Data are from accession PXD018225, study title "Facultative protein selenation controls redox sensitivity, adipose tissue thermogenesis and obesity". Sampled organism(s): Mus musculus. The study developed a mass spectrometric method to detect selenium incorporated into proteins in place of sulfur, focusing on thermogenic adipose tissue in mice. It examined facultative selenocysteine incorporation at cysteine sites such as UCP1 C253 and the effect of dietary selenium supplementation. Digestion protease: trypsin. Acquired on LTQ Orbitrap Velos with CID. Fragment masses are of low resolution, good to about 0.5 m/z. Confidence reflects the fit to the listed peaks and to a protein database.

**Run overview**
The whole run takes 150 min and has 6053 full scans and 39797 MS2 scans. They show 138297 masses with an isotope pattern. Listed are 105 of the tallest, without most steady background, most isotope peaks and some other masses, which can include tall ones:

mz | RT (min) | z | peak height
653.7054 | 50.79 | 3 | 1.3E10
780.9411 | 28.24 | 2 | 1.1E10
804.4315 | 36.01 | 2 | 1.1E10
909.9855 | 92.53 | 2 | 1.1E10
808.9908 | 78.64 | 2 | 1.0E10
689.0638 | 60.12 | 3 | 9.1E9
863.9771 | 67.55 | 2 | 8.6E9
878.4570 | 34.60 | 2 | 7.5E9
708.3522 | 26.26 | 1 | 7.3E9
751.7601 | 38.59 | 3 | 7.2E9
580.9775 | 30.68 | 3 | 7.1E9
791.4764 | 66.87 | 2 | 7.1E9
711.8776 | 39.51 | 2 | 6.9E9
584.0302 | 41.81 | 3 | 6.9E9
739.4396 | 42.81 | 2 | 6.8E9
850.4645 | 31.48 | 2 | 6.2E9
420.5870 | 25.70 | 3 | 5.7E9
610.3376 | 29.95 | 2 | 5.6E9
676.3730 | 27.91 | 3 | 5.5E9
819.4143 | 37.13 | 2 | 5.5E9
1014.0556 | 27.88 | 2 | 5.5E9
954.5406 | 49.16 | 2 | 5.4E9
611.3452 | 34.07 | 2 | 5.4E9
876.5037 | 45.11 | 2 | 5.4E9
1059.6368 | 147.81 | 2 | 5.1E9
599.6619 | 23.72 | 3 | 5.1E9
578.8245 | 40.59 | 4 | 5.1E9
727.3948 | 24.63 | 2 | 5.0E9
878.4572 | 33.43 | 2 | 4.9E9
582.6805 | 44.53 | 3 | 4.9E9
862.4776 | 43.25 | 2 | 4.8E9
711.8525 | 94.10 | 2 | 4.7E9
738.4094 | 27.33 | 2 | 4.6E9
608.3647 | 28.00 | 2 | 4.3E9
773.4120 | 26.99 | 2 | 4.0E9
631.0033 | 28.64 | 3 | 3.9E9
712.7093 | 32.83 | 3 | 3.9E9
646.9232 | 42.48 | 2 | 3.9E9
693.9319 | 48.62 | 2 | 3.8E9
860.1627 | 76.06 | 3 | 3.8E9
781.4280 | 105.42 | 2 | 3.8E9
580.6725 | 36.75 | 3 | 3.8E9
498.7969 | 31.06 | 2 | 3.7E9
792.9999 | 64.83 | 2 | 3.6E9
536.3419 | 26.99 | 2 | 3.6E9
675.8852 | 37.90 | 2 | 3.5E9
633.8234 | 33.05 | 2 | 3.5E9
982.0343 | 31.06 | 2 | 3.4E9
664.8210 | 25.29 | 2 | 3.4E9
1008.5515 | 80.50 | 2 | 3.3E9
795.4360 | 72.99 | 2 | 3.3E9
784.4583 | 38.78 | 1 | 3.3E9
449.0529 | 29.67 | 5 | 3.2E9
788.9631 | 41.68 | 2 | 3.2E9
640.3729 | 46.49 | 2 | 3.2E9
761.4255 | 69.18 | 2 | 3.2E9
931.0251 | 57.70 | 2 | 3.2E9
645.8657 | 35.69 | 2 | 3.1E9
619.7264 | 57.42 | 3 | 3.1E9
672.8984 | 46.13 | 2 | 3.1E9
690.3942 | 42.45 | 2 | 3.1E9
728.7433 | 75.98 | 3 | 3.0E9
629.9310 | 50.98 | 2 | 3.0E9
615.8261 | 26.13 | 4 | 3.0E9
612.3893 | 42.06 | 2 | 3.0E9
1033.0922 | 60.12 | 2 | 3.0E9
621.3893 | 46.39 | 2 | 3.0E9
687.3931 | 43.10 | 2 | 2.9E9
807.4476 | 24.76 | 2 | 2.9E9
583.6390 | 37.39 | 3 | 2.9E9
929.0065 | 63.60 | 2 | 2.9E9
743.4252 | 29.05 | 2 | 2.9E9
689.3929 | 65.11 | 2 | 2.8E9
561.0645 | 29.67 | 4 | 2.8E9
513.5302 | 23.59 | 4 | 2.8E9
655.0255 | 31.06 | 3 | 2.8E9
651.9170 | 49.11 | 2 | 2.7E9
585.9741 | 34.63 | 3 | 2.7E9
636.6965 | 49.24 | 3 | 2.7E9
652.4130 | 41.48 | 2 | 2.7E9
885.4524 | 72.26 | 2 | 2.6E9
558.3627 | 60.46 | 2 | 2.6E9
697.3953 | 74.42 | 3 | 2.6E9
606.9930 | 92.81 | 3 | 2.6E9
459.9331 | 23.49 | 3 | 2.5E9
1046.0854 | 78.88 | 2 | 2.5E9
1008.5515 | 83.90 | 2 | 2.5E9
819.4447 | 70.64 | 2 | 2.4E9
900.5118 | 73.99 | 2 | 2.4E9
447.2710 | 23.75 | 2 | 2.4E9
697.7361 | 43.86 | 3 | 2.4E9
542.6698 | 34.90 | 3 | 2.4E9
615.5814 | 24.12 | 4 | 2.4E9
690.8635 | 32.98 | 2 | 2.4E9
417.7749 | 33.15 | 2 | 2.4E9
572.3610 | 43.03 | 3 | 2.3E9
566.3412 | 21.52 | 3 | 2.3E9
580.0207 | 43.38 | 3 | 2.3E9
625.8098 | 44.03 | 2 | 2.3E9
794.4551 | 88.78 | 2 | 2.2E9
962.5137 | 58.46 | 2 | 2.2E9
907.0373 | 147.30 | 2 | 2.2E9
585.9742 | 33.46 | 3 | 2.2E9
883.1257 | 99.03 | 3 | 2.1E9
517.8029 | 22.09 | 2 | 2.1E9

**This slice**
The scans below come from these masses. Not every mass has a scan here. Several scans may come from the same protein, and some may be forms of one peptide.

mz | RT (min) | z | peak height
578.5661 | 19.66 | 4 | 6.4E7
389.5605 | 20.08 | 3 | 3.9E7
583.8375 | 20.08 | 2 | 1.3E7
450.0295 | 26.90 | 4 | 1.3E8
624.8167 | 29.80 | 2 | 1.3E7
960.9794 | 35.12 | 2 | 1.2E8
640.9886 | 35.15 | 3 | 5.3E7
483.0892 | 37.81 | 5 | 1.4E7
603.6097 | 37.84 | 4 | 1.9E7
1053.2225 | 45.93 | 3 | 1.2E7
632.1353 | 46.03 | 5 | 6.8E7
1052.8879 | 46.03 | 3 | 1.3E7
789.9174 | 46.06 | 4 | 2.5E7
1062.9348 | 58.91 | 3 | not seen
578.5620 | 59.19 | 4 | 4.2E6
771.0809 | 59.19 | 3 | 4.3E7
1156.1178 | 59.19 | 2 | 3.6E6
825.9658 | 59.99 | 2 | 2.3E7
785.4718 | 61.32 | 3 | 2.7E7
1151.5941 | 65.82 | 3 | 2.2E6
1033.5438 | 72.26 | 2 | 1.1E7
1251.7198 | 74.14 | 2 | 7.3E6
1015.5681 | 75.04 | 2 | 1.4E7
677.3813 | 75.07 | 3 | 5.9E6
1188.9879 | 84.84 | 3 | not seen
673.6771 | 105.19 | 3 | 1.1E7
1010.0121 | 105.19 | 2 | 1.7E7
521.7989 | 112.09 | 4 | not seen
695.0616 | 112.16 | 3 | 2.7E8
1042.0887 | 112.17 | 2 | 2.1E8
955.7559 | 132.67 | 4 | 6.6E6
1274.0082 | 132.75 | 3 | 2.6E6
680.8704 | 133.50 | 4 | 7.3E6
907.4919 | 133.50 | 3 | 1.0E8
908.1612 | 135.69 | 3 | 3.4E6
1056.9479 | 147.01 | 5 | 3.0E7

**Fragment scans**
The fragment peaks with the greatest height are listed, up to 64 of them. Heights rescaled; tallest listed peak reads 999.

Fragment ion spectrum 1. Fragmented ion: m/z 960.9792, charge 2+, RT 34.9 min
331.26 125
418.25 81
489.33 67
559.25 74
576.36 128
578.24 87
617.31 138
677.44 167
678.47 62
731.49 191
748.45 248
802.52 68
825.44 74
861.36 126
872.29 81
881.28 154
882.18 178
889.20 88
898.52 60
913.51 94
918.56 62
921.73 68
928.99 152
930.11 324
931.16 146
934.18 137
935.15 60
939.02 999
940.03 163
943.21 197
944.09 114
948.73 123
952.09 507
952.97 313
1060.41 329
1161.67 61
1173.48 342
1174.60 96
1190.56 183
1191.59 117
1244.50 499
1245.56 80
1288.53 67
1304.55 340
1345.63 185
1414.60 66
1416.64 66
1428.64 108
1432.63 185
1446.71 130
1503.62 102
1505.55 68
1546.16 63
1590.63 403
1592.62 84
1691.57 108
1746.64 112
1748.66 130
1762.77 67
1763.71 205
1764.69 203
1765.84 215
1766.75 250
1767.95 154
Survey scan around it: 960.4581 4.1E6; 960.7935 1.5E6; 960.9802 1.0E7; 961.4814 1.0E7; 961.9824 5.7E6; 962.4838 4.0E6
Peptide matches: {"[+229.1629]-TSAQNC[+125.0477]TLATTWNR": "99%"}
Source protein: Large ribosomal subunit protein mL37 (Mrpl37, Q921S7)
Peak labels: b1 331.26, b2 418.25, b3 489.33, y4-17 559.25, y4 576.36, b4 617.31, y5 677.44, y5 M+1 678.47, b5 731.49, y6 748.45, y7 861.36, parent-18^2 952.09, b7 1060.41, b8 1173.48, b8 M+1 1174.60, y9 1190.56, y9 M+1 1191.59, b9 1244.50, b9 M+1 1245.56, y10 1304.55, b10 1345.63, y11-18 1414.60, b11-18 1428.64, y11 1432.63, b11 1446.71, y12 1503.62, y13 1590.63, b13 1746.64

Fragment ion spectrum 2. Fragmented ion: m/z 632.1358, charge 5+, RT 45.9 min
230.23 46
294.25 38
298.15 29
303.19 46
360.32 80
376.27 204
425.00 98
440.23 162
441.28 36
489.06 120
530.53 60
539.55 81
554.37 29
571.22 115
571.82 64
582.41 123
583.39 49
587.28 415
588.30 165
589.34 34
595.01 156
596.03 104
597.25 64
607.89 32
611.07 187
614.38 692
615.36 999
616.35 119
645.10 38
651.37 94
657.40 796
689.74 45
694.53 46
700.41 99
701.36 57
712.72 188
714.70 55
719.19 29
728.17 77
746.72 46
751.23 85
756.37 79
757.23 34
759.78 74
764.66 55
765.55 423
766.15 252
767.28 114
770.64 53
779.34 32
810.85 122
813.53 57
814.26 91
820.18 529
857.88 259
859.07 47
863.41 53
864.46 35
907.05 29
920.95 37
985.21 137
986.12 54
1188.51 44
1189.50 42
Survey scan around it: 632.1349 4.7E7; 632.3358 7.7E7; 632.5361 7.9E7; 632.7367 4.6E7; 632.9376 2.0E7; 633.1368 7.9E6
Peptide matches: {"[+229.1629]-AAPIHEQTLYK[+229.1629]EEPC[+125.0477]YIFHQR": "99%"}
Source protein: Large ribosomal subunit protein mL37 (Mrpl37, Q921S7)
Peak labels: y4^2 294.25, y2 303.19, b5^2 360.32, b6^2 425.00, y3 440.23, b7^2 489.06, b8^2 539.55, b11^3 571.22, b4 582.41, b4 M+1 583.39, y4 587.28, y4 M+1 588.30, y8^2 595.01, b12^3 614.38, b13^3 657.40, y5 700.41, b15^3 765.55, b16^3 820.18, y6 863.41, y6 M+1 864.46, b13^2 985.21, y8 1188.51, y8 M+1 1189.50

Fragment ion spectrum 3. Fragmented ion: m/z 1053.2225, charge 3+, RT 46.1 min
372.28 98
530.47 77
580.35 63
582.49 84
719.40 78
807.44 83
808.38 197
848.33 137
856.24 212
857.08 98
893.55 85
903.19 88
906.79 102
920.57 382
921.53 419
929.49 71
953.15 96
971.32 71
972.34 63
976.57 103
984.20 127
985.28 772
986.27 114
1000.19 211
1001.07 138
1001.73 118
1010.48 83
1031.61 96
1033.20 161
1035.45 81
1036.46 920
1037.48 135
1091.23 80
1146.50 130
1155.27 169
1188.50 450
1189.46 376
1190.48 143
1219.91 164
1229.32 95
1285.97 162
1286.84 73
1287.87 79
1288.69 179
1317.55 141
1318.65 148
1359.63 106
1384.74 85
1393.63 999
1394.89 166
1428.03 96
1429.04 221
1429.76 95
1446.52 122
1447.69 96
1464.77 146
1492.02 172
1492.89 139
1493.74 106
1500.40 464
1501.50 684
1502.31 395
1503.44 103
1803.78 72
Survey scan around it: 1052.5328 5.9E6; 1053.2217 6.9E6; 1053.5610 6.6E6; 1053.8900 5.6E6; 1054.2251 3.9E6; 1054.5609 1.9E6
Peptide matches: {"[+229.1629]-AAPIHEQTLYK[+229.1629]EEPC[+125.0477]YIFHQR with an M+1 precursor": "98%"}
Source protein: Large ribosomal subunit protein mL37 (Mrpl37, Q921S7)
Peak labels: b2 372.28, b8-18^2 530.47, b4 582.49, b5 719.40, b6 848.33, b11^2 856.24, y11-18^2 893.55, b18^3 906.79, b12^2 920.57, y19^3 929.49, y20^3 953.15, b7 976.57, y12^2 984.20, b13^2 985.28, y13-18^2 1031.61, y15^2 1155.27, y8 1188.50, y8 M+1 1189.46, y16^2 or b16-18^2 1219.91, b16^2 1229.32, b17^2 1285.97, y17^2 1287.87, y9 1317.55, b18^2 1359.63, y19^2 1393.63, b19^2 1428.03, y20^2 1429.04, y10 1446.52, y10 M+1 1447.69, b20^2 1492.02, y11 1803.78

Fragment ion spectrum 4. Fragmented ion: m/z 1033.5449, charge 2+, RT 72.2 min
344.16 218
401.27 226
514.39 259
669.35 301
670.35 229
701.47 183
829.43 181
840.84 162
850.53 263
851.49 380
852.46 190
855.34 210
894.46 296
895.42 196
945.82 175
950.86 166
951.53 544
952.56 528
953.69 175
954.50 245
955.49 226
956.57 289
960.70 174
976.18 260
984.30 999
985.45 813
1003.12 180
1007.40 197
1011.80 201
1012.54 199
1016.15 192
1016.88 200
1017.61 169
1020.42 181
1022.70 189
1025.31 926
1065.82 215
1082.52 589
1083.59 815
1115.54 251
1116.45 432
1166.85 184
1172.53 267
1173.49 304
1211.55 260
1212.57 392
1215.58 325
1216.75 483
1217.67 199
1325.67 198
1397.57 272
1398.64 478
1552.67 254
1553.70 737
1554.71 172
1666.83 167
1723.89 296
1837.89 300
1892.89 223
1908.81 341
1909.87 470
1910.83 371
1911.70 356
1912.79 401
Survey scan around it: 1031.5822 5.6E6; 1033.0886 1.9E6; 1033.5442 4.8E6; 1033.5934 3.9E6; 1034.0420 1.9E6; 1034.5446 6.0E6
Peptide matches: {"[+229.1629]-NGIC[+125.0477]LEMGPQPQGVLR": "99%"}
Source protein: N-acyl-aromatic-L-amino acid amidohydrolase (carboxylate-forming) (Acy3, Q91XE4)
Peak labels: b1 344.16, b2 401.27, b3 514.39, y6 669.35, b5 855.34, y8 894.46, y8 M+1 895.42, y9 951.53, b6 984.30, parent-17^2 1025.31, y10 1082.52, b7 1115.54, b8 1172.53, y11 1211.55, b10 1397.57, y13 1552.67

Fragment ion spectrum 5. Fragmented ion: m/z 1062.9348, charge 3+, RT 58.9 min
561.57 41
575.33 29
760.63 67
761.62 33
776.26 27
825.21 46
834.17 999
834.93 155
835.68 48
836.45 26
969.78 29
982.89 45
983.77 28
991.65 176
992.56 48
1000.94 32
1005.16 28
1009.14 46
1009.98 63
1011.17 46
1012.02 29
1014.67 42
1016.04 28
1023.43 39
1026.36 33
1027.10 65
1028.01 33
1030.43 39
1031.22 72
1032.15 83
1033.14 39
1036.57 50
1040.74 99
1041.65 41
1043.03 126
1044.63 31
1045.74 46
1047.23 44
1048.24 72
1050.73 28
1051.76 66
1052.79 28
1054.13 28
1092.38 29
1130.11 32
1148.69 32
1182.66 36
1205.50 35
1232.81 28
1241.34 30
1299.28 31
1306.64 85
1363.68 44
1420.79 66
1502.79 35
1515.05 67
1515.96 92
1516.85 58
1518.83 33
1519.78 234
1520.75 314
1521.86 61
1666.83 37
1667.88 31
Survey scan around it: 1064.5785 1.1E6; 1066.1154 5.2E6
Peptide matches: {"[+229.1629]-GTSSTILSAK[+229.1629]DPLPVIASREEVEATR with an M+1 precursor": "75%"}
Source protein: Large ribosomal subunit protein mL37 (Mrpl37, Q921S7), if the peptide is right
Peak labels: y5 575.33, y15^2 834.17, b21^2 1306.64, b11 1519.78, y15 1666.83, y15 M+1 1667.88

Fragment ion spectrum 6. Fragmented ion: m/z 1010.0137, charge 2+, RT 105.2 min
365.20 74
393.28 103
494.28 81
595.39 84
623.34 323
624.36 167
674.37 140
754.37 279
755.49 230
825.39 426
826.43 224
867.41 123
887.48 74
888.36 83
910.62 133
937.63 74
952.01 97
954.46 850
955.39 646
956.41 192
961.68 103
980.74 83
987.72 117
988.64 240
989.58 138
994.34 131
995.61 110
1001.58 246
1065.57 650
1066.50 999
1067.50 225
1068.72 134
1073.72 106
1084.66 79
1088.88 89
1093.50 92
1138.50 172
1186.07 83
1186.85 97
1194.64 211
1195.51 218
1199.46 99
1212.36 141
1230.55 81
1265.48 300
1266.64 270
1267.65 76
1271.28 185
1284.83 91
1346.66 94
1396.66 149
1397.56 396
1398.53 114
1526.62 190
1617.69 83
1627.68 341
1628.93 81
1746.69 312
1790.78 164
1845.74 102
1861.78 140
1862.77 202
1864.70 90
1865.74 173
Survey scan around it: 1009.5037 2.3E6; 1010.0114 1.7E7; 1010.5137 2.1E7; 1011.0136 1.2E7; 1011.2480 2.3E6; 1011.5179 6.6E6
Peptide matches: {"[+229.1629]-YTEMAEPFFSLAEVR": "99%"}
Source protein: Myogenesis-regulating glycosidase (Myorg, Q69ZQ1)
Peak labels: a1 365.20, b1 393.28, b2 494.28, a3 595.39, b3 623.34, b3 M+1 624.36, y6 674.37, b4 754.37, b5 825.39, b5 M+1 826.43, b6 954.46, b6 M+1 955.39, y9 1065.57, y10 1194.64, y12 1396.66

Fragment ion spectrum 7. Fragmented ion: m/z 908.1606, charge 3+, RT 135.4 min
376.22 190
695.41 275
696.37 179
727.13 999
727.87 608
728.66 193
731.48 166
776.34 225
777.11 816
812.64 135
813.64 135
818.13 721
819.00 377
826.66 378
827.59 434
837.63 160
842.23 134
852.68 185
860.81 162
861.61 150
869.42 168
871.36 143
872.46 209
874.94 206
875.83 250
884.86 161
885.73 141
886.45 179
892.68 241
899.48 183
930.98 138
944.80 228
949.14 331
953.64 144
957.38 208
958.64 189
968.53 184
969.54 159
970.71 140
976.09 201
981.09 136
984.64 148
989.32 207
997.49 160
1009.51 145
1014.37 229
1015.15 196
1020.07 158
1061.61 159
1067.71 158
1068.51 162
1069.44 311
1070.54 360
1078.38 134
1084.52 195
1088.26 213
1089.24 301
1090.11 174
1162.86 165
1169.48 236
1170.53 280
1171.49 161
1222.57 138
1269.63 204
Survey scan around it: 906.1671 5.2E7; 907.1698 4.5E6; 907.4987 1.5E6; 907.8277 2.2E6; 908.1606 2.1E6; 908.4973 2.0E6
Peptide matches: {"[+229.1629]-ELPSQLAGEGQLVTYPLPFEFR with an M+2 precursor": "60%"}
Source protein: Magnesium transporter MRS2 homolog, mitochondrial (Mrs2, Q5NCE8), if the peptide is right
Peak labels: y5 695.41, b12^2 727.13, b13^2 776.34, b14-18^2 818.13, b14^2 826.66, b16^2 957.38, b7 968.53, y8 1068.51, y9 1169.48

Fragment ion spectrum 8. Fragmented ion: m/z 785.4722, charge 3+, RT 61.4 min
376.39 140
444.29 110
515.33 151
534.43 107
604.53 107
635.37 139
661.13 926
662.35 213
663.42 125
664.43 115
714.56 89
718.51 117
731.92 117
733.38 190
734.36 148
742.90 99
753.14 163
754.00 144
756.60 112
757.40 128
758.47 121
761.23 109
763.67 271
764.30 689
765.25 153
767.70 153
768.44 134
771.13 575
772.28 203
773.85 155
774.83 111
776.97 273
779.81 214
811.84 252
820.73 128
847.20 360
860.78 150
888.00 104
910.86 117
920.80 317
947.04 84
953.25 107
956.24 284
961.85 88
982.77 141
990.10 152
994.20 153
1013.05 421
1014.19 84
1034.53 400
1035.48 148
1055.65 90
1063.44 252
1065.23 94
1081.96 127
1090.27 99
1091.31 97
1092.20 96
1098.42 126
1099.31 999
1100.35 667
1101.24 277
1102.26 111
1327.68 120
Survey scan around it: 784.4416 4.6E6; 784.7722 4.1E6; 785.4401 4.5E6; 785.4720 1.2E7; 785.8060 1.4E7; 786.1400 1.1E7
Peptide matches: {"[+229.1629]-TLAFASVDLTNK[+229.1629]TTGK[+229.1629]": "99%"}
Source protein: Acyl-coenzyme A thioesterase 13 (Acot13, Q9CQR4)
Peak labels: y1 376.39, b2 444.29, b3 515.33, y3 534.43, y7^2 604.53, y4 635.37, y8^2 661.13, y9^2 718.51, b5 733.38, y10^2 768.44, y11^2 811.84, y12^2 847.20, b12^2 860.78, y13^2 920.80, y14^2 956.24, b14^2 961.85, b15^2 990.10, y15^2 1013.05, b8 1034.53, b8 M+1 1035.48

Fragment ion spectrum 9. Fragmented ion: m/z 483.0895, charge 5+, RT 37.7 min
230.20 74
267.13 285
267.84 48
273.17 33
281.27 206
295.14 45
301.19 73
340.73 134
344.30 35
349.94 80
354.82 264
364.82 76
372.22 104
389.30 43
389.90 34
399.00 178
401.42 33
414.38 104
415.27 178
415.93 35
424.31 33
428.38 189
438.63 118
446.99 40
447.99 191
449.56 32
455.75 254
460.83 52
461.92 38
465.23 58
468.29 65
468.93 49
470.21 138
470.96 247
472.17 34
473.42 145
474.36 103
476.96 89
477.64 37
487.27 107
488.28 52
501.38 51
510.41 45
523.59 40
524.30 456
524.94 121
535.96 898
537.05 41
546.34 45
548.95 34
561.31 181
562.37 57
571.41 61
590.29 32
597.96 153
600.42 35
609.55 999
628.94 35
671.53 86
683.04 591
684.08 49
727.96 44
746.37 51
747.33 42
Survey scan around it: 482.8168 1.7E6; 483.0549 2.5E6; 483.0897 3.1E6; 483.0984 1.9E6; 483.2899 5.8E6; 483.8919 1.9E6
Peptide matches: {"[+229.1629]-AADGRPLHFFIQTVRPK[+229.1629]": "99%"}
Source protein: Myogenesis-regulating glycosidase (Myorg, Q69ZQ1)
Peak labels: b1 301.19, b2 372.22, b9^3 or b6^2 399.00, y5^2 415.27, b7^2 or y9^3 455.75, y2 473.42, b3 487.27, b8^2 524.30, y7^2 535.96, b9^2 597.96, y8^2 609.55, b10^2 671.53, y9^2 683.04

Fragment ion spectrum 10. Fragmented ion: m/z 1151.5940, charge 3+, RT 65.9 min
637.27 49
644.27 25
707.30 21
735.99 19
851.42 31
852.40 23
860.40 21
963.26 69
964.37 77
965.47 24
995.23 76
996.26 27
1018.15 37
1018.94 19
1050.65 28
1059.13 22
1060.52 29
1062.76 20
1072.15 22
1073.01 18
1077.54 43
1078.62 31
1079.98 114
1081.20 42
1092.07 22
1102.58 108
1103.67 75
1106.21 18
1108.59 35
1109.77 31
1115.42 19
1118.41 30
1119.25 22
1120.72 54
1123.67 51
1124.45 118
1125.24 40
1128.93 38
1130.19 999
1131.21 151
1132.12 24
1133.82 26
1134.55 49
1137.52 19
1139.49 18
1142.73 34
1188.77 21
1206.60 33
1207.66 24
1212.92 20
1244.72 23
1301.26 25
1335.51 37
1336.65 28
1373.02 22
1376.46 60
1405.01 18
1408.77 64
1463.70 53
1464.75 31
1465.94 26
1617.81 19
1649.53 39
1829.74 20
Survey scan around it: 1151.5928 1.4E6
Peptide matches: {"[+229.1629]-YEDTLLLEEQPTAGENEMVIM[+15.9949]RPGNK[+229.1629] with an M+1 precursor": "75%", "[+229.1629]-YEDTLLLEEQPTAGENEMVIMRP[+15.9949]GNK[+229.1629] with an M+1 precursor": "10%", "[+229.1629]-YEDTLLLEEQPTAGENEM[+15.9949]VIMRPGNK[+229.1629] with an M+1 precursor": "5%"}
Source protein: Thioredoxin-interacting protein (Txnip, Q8BG60)
Peak labels for the first candidate: b3 637.27, y4 644.27, b5 851.42, y13^2 860.40, b6 964.37, b6 M+1 965.47, y17^2 1059.13, y7 1060.52, b7 1077.54, b7 M+1 1078.62, y18^2 1123.67, b8 1206.60, b8 M+1 1207.66, y21^2 1301.26, b9 1335.51, b9 M+1 1336.65, b10 1463.70, b10 M+1 1464.75

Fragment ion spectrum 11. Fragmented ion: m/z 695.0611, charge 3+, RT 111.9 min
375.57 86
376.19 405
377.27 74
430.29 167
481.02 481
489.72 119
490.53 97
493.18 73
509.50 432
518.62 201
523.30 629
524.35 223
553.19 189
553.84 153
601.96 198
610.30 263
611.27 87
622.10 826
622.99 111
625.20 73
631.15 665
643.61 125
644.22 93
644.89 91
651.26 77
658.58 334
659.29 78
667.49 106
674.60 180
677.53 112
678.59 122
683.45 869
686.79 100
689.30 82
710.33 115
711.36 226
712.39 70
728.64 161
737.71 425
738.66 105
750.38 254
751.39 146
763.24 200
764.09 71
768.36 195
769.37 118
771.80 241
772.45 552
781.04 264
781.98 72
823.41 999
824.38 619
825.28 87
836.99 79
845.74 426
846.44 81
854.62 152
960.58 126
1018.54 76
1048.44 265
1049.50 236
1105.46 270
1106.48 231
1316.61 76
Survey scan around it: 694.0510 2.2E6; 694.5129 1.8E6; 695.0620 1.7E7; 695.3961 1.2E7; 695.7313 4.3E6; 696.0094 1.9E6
Peptide matches: {"[+229.1629]-FGFELPQGPLGTSFK[+229.1629]": "99%"}
Source protein: Thioredoxin-interacting protein (Txnip, Q8BG60)
Peak labels: y1 376.19, y7^2 489.72, y8^2 518.62, y2 523.30, y2 M+1 524.35, b8^2 or a3 553.19, b9^2 601.96, y3 610.30, y3 M+1 611.27, y10^2 631.15, b10^2 658.58, b11^2 686.79, parent-18^3 689.30, b4 710.33, y4 711.36, y4 M+1 712.39, b12^2 737.71, y5-18 750.38, y5 768.36, y5 M+1 769.37, b13-18^2 771.80, b13^2 781.04, b5 823.41, b5 M+1 824.38, b14^2 854.62, y8-17 1018.54, b7 1048.44, b8 1105.46, b8 M+1 1106.48

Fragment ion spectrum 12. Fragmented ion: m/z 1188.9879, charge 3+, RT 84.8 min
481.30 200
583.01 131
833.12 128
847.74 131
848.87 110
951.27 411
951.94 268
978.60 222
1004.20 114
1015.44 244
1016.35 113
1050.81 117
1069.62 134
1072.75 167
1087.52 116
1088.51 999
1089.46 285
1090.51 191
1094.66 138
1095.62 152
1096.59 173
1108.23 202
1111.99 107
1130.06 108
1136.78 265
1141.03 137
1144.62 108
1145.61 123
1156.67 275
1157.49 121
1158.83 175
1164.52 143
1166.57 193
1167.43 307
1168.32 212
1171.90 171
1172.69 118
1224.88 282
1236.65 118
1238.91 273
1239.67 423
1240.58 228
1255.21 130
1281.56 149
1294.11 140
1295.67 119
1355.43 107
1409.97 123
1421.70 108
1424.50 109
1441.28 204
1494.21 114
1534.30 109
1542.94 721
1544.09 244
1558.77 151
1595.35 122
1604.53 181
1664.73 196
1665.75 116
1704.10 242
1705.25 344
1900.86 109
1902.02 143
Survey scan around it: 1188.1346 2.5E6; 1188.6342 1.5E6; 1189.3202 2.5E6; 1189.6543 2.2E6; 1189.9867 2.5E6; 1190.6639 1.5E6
Peptide matches: {"[+229.1629]-NHPAVVMWSVANEPSSALK[+229.1629]PAAYYFK[+229.1629]": "99%"}
Source protein: Beta-glucuronidase (Gusb, P12265)
Peak labels: b2 481.30, b8^2 583.01, b13^2 833.12, y13^2 951.27, b7 978.60, b17^2 1004.20, y15^2 1072.75, y7 1088.51, y7 M+1 1089.46, y16^2 1108.23, b8 1164.52, b19^2 1239.67, y19^2 1294.11, b11 1421.70, y23^2 1494.21, y24^2 1542.94, y9 1558.77, b25^2 1595.35, b13 1664.73, b13 M+1 1665.75

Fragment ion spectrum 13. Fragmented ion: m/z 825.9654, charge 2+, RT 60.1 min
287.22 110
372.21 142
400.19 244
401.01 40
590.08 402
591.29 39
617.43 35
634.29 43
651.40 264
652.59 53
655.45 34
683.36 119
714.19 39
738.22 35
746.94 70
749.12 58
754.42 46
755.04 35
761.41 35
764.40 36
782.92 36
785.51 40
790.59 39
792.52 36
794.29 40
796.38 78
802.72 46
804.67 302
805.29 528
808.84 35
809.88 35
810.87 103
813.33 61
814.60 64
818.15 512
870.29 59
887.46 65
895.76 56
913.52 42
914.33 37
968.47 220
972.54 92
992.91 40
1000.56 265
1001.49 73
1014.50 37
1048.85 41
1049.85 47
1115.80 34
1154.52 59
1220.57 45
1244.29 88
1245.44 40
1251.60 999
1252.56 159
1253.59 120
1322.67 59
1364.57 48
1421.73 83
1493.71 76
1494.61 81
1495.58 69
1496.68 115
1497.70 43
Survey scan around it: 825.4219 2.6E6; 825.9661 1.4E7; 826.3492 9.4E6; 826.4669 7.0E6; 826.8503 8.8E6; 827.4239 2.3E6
Peptide matches: {"[+229.1629]-GLPGEFGLPGPAGPR": "99%"}
Source protein: Collagen alpha-2(I) chain (Col1a2, Q01149)
Peak labels: b1 287.22, a2 372.21, y4 or b2 400.19, y7-17 634.29, y7 651.40, y7 M+1 652.59, a5 655.45, b5 683.36, y8 764.40, b7 887.46, y10 968.47, a8 972.54, b8 1000.56, b8 M+1 1001.49, y13 1251.60, y13 M+1 1252.56, b12 1322.67

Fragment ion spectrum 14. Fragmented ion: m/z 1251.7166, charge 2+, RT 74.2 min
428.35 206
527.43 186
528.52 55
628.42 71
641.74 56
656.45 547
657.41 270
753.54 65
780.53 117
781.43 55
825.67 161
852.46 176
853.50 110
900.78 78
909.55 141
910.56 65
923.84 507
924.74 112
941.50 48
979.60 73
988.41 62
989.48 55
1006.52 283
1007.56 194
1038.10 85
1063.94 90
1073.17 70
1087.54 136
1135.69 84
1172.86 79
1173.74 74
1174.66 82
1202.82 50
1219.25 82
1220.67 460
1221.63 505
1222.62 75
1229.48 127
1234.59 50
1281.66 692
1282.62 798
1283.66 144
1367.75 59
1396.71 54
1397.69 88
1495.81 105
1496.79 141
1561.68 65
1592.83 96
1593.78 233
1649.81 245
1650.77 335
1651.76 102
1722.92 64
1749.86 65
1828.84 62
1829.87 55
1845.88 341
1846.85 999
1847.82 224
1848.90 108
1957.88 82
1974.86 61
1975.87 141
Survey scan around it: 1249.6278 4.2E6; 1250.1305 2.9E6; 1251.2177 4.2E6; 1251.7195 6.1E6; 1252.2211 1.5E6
Peptide matches: {"[+229.1629]-VVVEPVGPVDFQ[+0.9840]PETFRK[+229.1629]": "90%"}
Source protein: Large ribosomal subunit protein mL37 (Mrpl37, Q921S7)
Peak labels: b2 428.35, b3 527.43, b3 M+1 528.52, a4 628.42, b4 656.45, b4 M+1 657.41, b5 753.54, y4 780.53, y4 M+1 781.43, b6 852.46, b6 M+1 853.50, b7 or y5 909.55, y14^2 923.84, y15-18^2 979.60, y6 or b8 1006.52, y16^2 1038.10, b17^2 1063.94, y17^2 or b9-18 1087.54, y7 1135.69, b10 1220.67, y8 1282.62, y8 M+1 1283.66, b11 1367.75, y9 1397.69, b12 or y10 1496.79, y11 or b13 1593.78, y12 1650.77, y12 M+1 1651.76, b14 1722.92, y13 1749.86, y14-18 1828.84, y14 1846.85, y14 M+1 1847.82, y15-18 1957.88, y15 1975.87

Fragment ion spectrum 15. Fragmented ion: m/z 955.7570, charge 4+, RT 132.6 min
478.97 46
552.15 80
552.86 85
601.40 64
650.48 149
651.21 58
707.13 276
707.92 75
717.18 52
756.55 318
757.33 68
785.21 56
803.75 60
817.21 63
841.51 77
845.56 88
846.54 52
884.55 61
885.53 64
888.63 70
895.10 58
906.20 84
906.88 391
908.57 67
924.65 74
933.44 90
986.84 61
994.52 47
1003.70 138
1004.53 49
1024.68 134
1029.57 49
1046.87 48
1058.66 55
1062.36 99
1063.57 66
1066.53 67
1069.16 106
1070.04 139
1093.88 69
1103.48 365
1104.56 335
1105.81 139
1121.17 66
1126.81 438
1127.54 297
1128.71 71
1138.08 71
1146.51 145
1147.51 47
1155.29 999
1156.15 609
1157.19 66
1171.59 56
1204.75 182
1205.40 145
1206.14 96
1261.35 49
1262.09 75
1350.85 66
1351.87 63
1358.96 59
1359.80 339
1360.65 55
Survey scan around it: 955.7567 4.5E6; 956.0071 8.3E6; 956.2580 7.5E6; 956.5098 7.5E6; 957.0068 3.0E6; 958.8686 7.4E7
Peptide matches: {"[+229.1629]-QLSPTEAFPVLVGDMDNSGSLNAQVIHQLSPGLR": "90%"}
Source protein: Mitochondrial import receptor subunit TOM40 homolog (Tomm40, Q9QYA2)
Peak labels: b10^2 650.48, b11^2 or y20-18^3 707.13, b5 756.55, y16^2 845.56, b6 885.53, y26^3 906.88, y19^2 1003.70, y20^2 1069.16, b8 1103.48, y21^2 1126.81, b20^2 1138.08, y22-17^2 or y22-18^2 1146.51, y22^2 1155.29, y23^2 1204.75, y24^2 1261.35

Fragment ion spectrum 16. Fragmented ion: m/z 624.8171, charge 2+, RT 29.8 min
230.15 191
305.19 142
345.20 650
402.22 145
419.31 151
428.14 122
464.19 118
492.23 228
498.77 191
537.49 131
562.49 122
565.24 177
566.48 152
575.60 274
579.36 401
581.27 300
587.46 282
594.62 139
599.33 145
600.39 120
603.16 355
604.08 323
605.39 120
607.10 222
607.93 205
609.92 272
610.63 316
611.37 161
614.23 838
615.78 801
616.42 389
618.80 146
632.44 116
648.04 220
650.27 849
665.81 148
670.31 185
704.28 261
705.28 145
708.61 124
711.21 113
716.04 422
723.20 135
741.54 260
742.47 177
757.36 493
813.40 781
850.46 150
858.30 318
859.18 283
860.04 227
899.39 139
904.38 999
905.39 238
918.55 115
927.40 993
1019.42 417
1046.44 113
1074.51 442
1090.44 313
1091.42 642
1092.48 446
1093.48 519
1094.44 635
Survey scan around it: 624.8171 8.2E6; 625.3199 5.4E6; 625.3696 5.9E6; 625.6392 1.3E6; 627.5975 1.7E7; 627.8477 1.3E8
Peptide matches: {"[+229.1629]-DFSAYNFR": "99%"}
Source protein: Cathepsin O (Ctso, Q8BM88)
Peak labels: y2-17 305.19, b1 345.20, a2 464.19, b2 492.23, b3 579.36, y4 599.33, parent-18^2 615.78, b4 650.27, y5 670.31, y6 757.36, b5 813.40, y7 904.38, y7 M+1 905.39, b6 927.40, b7 1074.51

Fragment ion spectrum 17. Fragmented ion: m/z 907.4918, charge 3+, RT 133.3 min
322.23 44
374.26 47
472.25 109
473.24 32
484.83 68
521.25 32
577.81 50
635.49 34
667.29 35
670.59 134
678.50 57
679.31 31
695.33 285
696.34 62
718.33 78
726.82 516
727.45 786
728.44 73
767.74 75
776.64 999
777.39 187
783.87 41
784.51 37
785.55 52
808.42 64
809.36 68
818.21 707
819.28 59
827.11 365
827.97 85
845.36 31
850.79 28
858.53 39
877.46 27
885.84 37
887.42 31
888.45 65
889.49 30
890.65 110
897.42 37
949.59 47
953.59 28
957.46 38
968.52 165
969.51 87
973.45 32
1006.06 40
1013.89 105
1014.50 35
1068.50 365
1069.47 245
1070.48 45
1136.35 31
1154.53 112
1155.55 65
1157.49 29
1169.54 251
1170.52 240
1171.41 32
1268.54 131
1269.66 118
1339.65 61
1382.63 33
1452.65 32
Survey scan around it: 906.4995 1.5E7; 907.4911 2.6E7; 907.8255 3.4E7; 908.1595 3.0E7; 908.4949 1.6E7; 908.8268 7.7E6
Peptide matches: {"[+229.1629]-ELPSQLAGEGQLVTYPLPFEFR": "99%"}
Source protein: Magnesium transporter MRS2 homolog, mitochondrial (Mrs2, Q5NCE8)
Peak labels: y2 322.23, b2 472.25, b2 M+1 473.24, b11^2 670.59, y5 695.33, y5 M+1 696.34, b12^2 726.82, b13^2 776.64, y13^2 783.87, y6 808.42, b14-18^2 818.21, b14^2 827.11, y7-18 887.42, y7-17 888.45, y7-17 M+1 889.49, b6 897.42, b7 968.52, b7 M+1 969.51, b17^2 1013.89, y8 1068.50, y8 M+1 1069.47, b9 1154.53, b9 M+1 1155.55, y9 1169.54, y10 1268.54, y10 M+1 1269.66, b11 1339.65, b12 1452.65

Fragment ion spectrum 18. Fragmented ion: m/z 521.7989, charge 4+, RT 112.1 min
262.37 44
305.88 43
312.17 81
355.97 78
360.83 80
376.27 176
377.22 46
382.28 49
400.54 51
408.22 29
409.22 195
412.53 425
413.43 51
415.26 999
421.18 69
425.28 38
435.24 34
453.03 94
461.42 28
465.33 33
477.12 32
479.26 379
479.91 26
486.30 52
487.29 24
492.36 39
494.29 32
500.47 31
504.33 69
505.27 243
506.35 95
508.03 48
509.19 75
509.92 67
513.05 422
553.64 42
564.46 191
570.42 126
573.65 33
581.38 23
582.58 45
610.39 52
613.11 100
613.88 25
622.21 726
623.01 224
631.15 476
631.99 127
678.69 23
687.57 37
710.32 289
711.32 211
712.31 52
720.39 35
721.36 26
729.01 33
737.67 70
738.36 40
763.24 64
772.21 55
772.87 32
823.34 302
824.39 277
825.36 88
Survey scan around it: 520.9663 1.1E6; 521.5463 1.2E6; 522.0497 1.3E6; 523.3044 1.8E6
Peptide matches: {"[+229.1629]-FGFELPQGPLGTSFK[+229.1629] with an M+1 precursor": "99%"}
Source protein: Thioredoxin-interacting protein (Txnip, Q8BG60)
Peak labels: y1 376.27, y2-18 505.27, y2-18 M+1 506.35, b3 581.38, y3 610.39, y10^2 631.15, b4 710.32, b5 823.34

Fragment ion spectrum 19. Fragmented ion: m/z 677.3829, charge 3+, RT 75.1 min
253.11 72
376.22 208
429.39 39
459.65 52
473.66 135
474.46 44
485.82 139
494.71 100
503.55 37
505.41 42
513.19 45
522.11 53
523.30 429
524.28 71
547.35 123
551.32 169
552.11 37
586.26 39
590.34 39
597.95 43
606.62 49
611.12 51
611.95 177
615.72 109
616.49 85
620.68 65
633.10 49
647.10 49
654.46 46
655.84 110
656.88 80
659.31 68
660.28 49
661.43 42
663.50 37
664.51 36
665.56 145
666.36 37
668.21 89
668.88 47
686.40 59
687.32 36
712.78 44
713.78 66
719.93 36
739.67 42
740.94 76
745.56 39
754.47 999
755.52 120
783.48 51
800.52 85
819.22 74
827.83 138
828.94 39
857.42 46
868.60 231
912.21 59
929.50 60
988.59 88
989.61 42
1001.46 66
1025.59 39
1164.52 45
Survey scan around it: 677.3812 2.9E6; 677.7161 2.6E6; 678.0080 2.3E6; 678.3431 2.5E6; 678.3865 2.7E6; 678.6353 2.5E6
Peptide matches: {"[+229.1629]-QVETSTILENYFK[+229.1629]": "98%"}
Source protein: Neurobeachin like 1 (Nbeal1, E9PYP2)
Peak labels: y1 376.22, b7-18^2 485.82, b7^2 494.71, y2 523.30, y2 M+1 524.28, b8^2 551.32, b3 586.26, b9^2 615.72, y3 686.40, b11^2 754.47, y4 800.52, b12^2 or y12-18^2 827.83, y5 929.50, b7 988.59, b7 M+1 989.61

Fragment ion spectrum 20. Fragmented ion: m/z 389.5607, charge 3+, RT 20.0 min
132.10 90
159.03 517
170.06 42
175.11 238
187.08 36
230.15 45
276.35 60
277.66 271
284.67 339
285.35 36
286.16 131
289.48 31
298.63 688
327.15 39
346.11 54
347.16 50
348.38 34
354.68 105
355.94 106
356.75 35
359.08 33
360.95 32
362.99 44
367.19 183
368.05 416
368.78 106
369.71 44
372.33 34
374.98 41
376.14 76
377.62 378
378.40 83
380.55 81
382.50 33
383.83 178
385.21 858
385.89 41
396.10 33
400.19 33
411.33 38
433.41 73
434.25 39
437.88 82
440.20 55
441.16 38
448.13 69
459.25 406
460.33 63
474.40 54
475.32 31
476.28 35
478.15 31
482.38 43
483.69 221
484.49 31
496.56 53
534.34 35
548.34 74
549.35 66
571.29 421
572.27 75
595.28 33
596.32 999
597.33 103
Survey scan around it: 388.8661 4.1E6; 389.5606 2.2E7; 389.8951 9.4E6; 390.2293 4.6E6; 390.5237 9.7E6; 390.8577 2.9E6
Peptide matches: {"[+229.1629]-TQHWPIR": "99%"}
Source protein: Myogenesis-regulating glycosidase (Myorg, Q69ZQ1)
Peak labels: Imm-W 159.03, y1 175.11, y4^2 286.16, b3^2 298.63, y5^2 354.68, y3-18 367.19, parent-18^3 383.83, y3 385.21, b2 459.25, b2 M+1 460.33, y4 571.29, y4 M+1 572.27, b3 596.32, b3 M+1 597.33

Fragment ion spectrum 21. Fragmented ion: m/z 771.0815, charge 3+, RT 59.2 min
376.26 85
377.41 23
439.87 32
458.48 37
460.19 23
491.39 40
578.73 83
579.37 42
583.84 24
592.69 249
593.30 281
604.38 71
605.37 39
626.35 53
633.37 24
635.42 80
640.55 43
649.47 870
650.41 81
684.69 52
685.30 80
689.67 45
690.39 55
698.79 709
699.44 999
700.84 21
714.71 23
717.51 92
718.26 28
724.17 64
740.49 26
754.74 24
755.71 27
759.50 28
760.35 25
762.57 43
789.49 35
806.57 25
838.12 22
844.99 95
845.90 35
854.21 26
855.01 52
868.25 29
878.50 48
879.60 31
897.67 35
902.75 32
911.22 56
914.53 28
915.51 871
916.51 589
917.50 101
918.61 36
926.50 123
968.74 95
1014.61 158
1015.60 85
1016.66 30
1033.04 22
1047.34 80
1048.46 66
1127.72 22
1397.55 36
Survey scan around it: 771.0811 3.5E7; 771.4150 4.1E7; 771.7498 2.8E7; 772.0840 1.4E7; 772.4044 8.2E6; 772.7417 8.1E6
Peptide matches: {"[+229.1629]-DDNGEATDHLVPTILDK[+229.1629]": "99%"}
Source protein: Glycoprotein endo-alpha-1,2-mannosidase (Manea, Q6NXH2)
Peak labels: y1 376.26, y1 M+1 377.41, b2 460.19, y2 491.39, b9^2 592.69, y3 604.38, b10^2 649.47, b11^2 698.79, y4 717.51, y6 915.51, y6 M+1 916.51, y15^2 926.50, b16^2 968.74, y7 1014.61, y7 M+1 1015.60, b8 1047.34, b8 M+1 1048.46, y8 1127.72

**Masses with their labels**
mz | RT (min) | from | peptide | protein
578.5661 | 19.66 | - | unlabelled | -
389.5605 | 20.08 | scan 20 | [+229.1629]-TQHWPIR | Myorg
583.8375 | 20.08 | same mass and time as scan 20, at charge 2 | [+229.1629]-TQHWPIR | Myorg
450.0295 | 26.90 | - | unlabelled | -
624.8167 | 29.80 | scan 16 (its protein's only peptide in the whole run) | [+229.1629]-DFSAYNFR | Ctso (rests on one peptide)
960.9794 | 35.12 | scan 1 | [+229.1629]-TSAQNC[+125.0477]TLATTWNR | Mrpl37
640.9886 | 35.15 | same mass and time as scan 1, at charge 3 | [+229.1629]-TSAQNC[+125.0477]TLATTWNR | Mrpl37
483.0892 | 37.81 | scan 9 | [+229.1629]-AADGRPLHFFIQTVRPK[+229.1629] | Myorg
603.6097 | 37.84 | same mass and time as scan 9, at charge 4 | [+229.1629]-AADGRPLHFFIQTVRPK[+229.1629] | Myorg
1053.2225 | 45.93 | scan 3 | [+229.1629]-AAPIHEQTLYK[+229.1629]EEPC[+125.0477]YIFHQR with an M+1 precursor | Mrpl37
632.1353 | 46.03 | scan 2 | [+229.1629]-AAPIHEQTLYK[+229.1629]EEPC[+125.0477]YIFHQR | Mrpl37
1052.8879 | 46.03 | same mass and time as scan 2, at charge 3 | [+229.1629]-AAPIHEQTLYK[+229.1629]EEPC[+125.0477]YIFHQR | Mrpl37
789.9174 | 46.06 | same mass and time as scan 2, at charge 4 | [+229.1629]-AAPIHEQTLYK[+229.1629]EEPC[+125.0477]YIFHQR | Mrpl37
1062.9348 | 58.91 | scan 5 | [+229.1629]-GTSSTILSAK[+229.1629]DPLPVIASREEVEATR with an M+1 precursor (uncertain) | Mrpl37, if the peptide is right
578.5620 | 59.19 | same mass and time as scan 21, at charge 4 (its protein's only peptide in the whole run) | [+229.1629]-DDNGEATDHLVPTILDK[+229.1629] | Manea (rests on one peptide)
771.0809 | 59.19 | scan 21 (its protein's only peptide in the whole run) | [+229.1629]-DDNGEATDHLVPTILDK[+229.1629] | Manea (rests on one peptide)
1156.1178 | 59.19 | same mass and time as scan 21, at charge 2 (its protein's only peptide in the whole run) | [+229.1629]-DDNGEATDHLVPTILDK[+229.1629] | Manea (rests on one peptide)
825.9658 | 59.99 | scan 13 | [+229.1629]-GLPGEFGLPGPAGPR | Col1a2
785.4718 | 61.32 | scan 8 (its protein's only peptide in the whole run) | [+229.1629]-TLAFASVDLTNK[+229.1629]TTGK[+229.1629] | Acot13 (rests on one peptide)
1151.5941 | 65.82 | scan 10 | [+229.1629]-YEDTLLLEEQPTAGENEMVIM[+15.9949]RPGNK[+229.1629] with an M+1 precursor (site uncertain) | Txnip
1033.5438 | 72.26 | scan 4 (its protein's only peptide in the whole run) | [+229.1629]-NGIC[+125.0477]LEMGPQPQGVLR | Acy3 (rests on one peptide)
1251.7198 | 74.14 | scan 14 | [+229.1629]-VVVEPVGPVDFQ[+0.9840]PETFRK[+229.1629] | Mrpl37
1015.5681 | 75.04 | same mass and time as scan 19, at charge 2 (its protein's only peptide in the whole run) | [+229.1629]-QVETSTILENYFK[+229.1629] | Nbeal1 (rests on one peptide)
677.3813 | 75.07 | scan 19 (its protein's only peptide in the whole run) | [+229.1629]-QVETSTILENYFK[+229.1629] | Nbeal1 (rests on one peptide)
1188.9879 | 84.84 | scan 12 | [+229.1629]-NHPAVVMWSVANEPSSALK[+229.1629]PAAYYFK[+229.1629] | Gusb
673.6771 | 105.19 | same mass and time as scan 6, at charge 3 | [+229.1629]-YTEMAEPFFSLAEVR | Myorg
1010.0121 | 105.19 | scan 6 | [+229.1629]-YTEMAEPFFSLAEVR | Myorg
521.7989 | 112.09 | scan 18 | [+229.1629]-FGFELPQGPLGTSFK[+229.1629] with an M+1 precursor | Txnip
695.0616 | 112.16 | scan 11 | [+229.1629]-FGFELPQGPLGTSFK[+229.1629] | Txnip
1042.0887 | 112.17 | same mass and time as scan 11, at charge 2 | [+229.1629]-FGFELPQGPLGTSFK[+229.1629] | Txnip
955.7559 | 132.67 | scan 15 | [+229.1629]-QLSPTEAFPVLVGDMDNSGSLNAQVIHQLSPGLR | Tomm40
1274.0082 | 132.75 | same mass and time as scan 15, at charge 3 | [+229.1629]-QLSPTEAFPVLVGDMDNSGSLNAQVIHQLSPGLR | Tomm40
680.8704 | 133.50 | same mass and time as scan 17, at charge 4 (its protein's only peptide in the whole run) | [+229.1629]-ELPSQLAGEGQLVTYPLPFEFR | Mrs2 (rests on one peptide)
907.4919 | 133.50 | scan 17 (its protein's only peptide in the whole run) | [+229.1629]-ELPSQLAGEGQLVTYPLPFEFR | Mrs2 (rests on one peptide)
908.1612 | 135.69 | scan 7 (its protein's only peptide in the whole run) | [+229.1629]-ELPSQLAGEGQLVTYPLPFEFR with an M+2 precursor (uncertain) | Mrs2, if the peptide is right (rests on one peptide)
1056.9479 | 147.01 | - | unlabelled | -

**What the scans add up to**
- Scans 1, 2, 3 and 14: 3 peptides of Large ribosomal subunit protein mL37 (Mrpl37, Q921S7). These scans cover residues 90-110, 202-215 and 396-413 of its 423 residues. Scan 5 may belong here too.
- Scans 6, 9 and 20: 3 peptides of Myogenesis-regulating glycosidase (Myorg, Q69ZQ1). These scans cover residues 136-152, 192-198 and 489-503 of its 716 residues.
- Scans 10, 11 and 18: 2 peptides of Thioredoxin-interacting protein (Txnip, Q8BG60). These scans cover residues 72-97 and 102-116 of its 397 residues.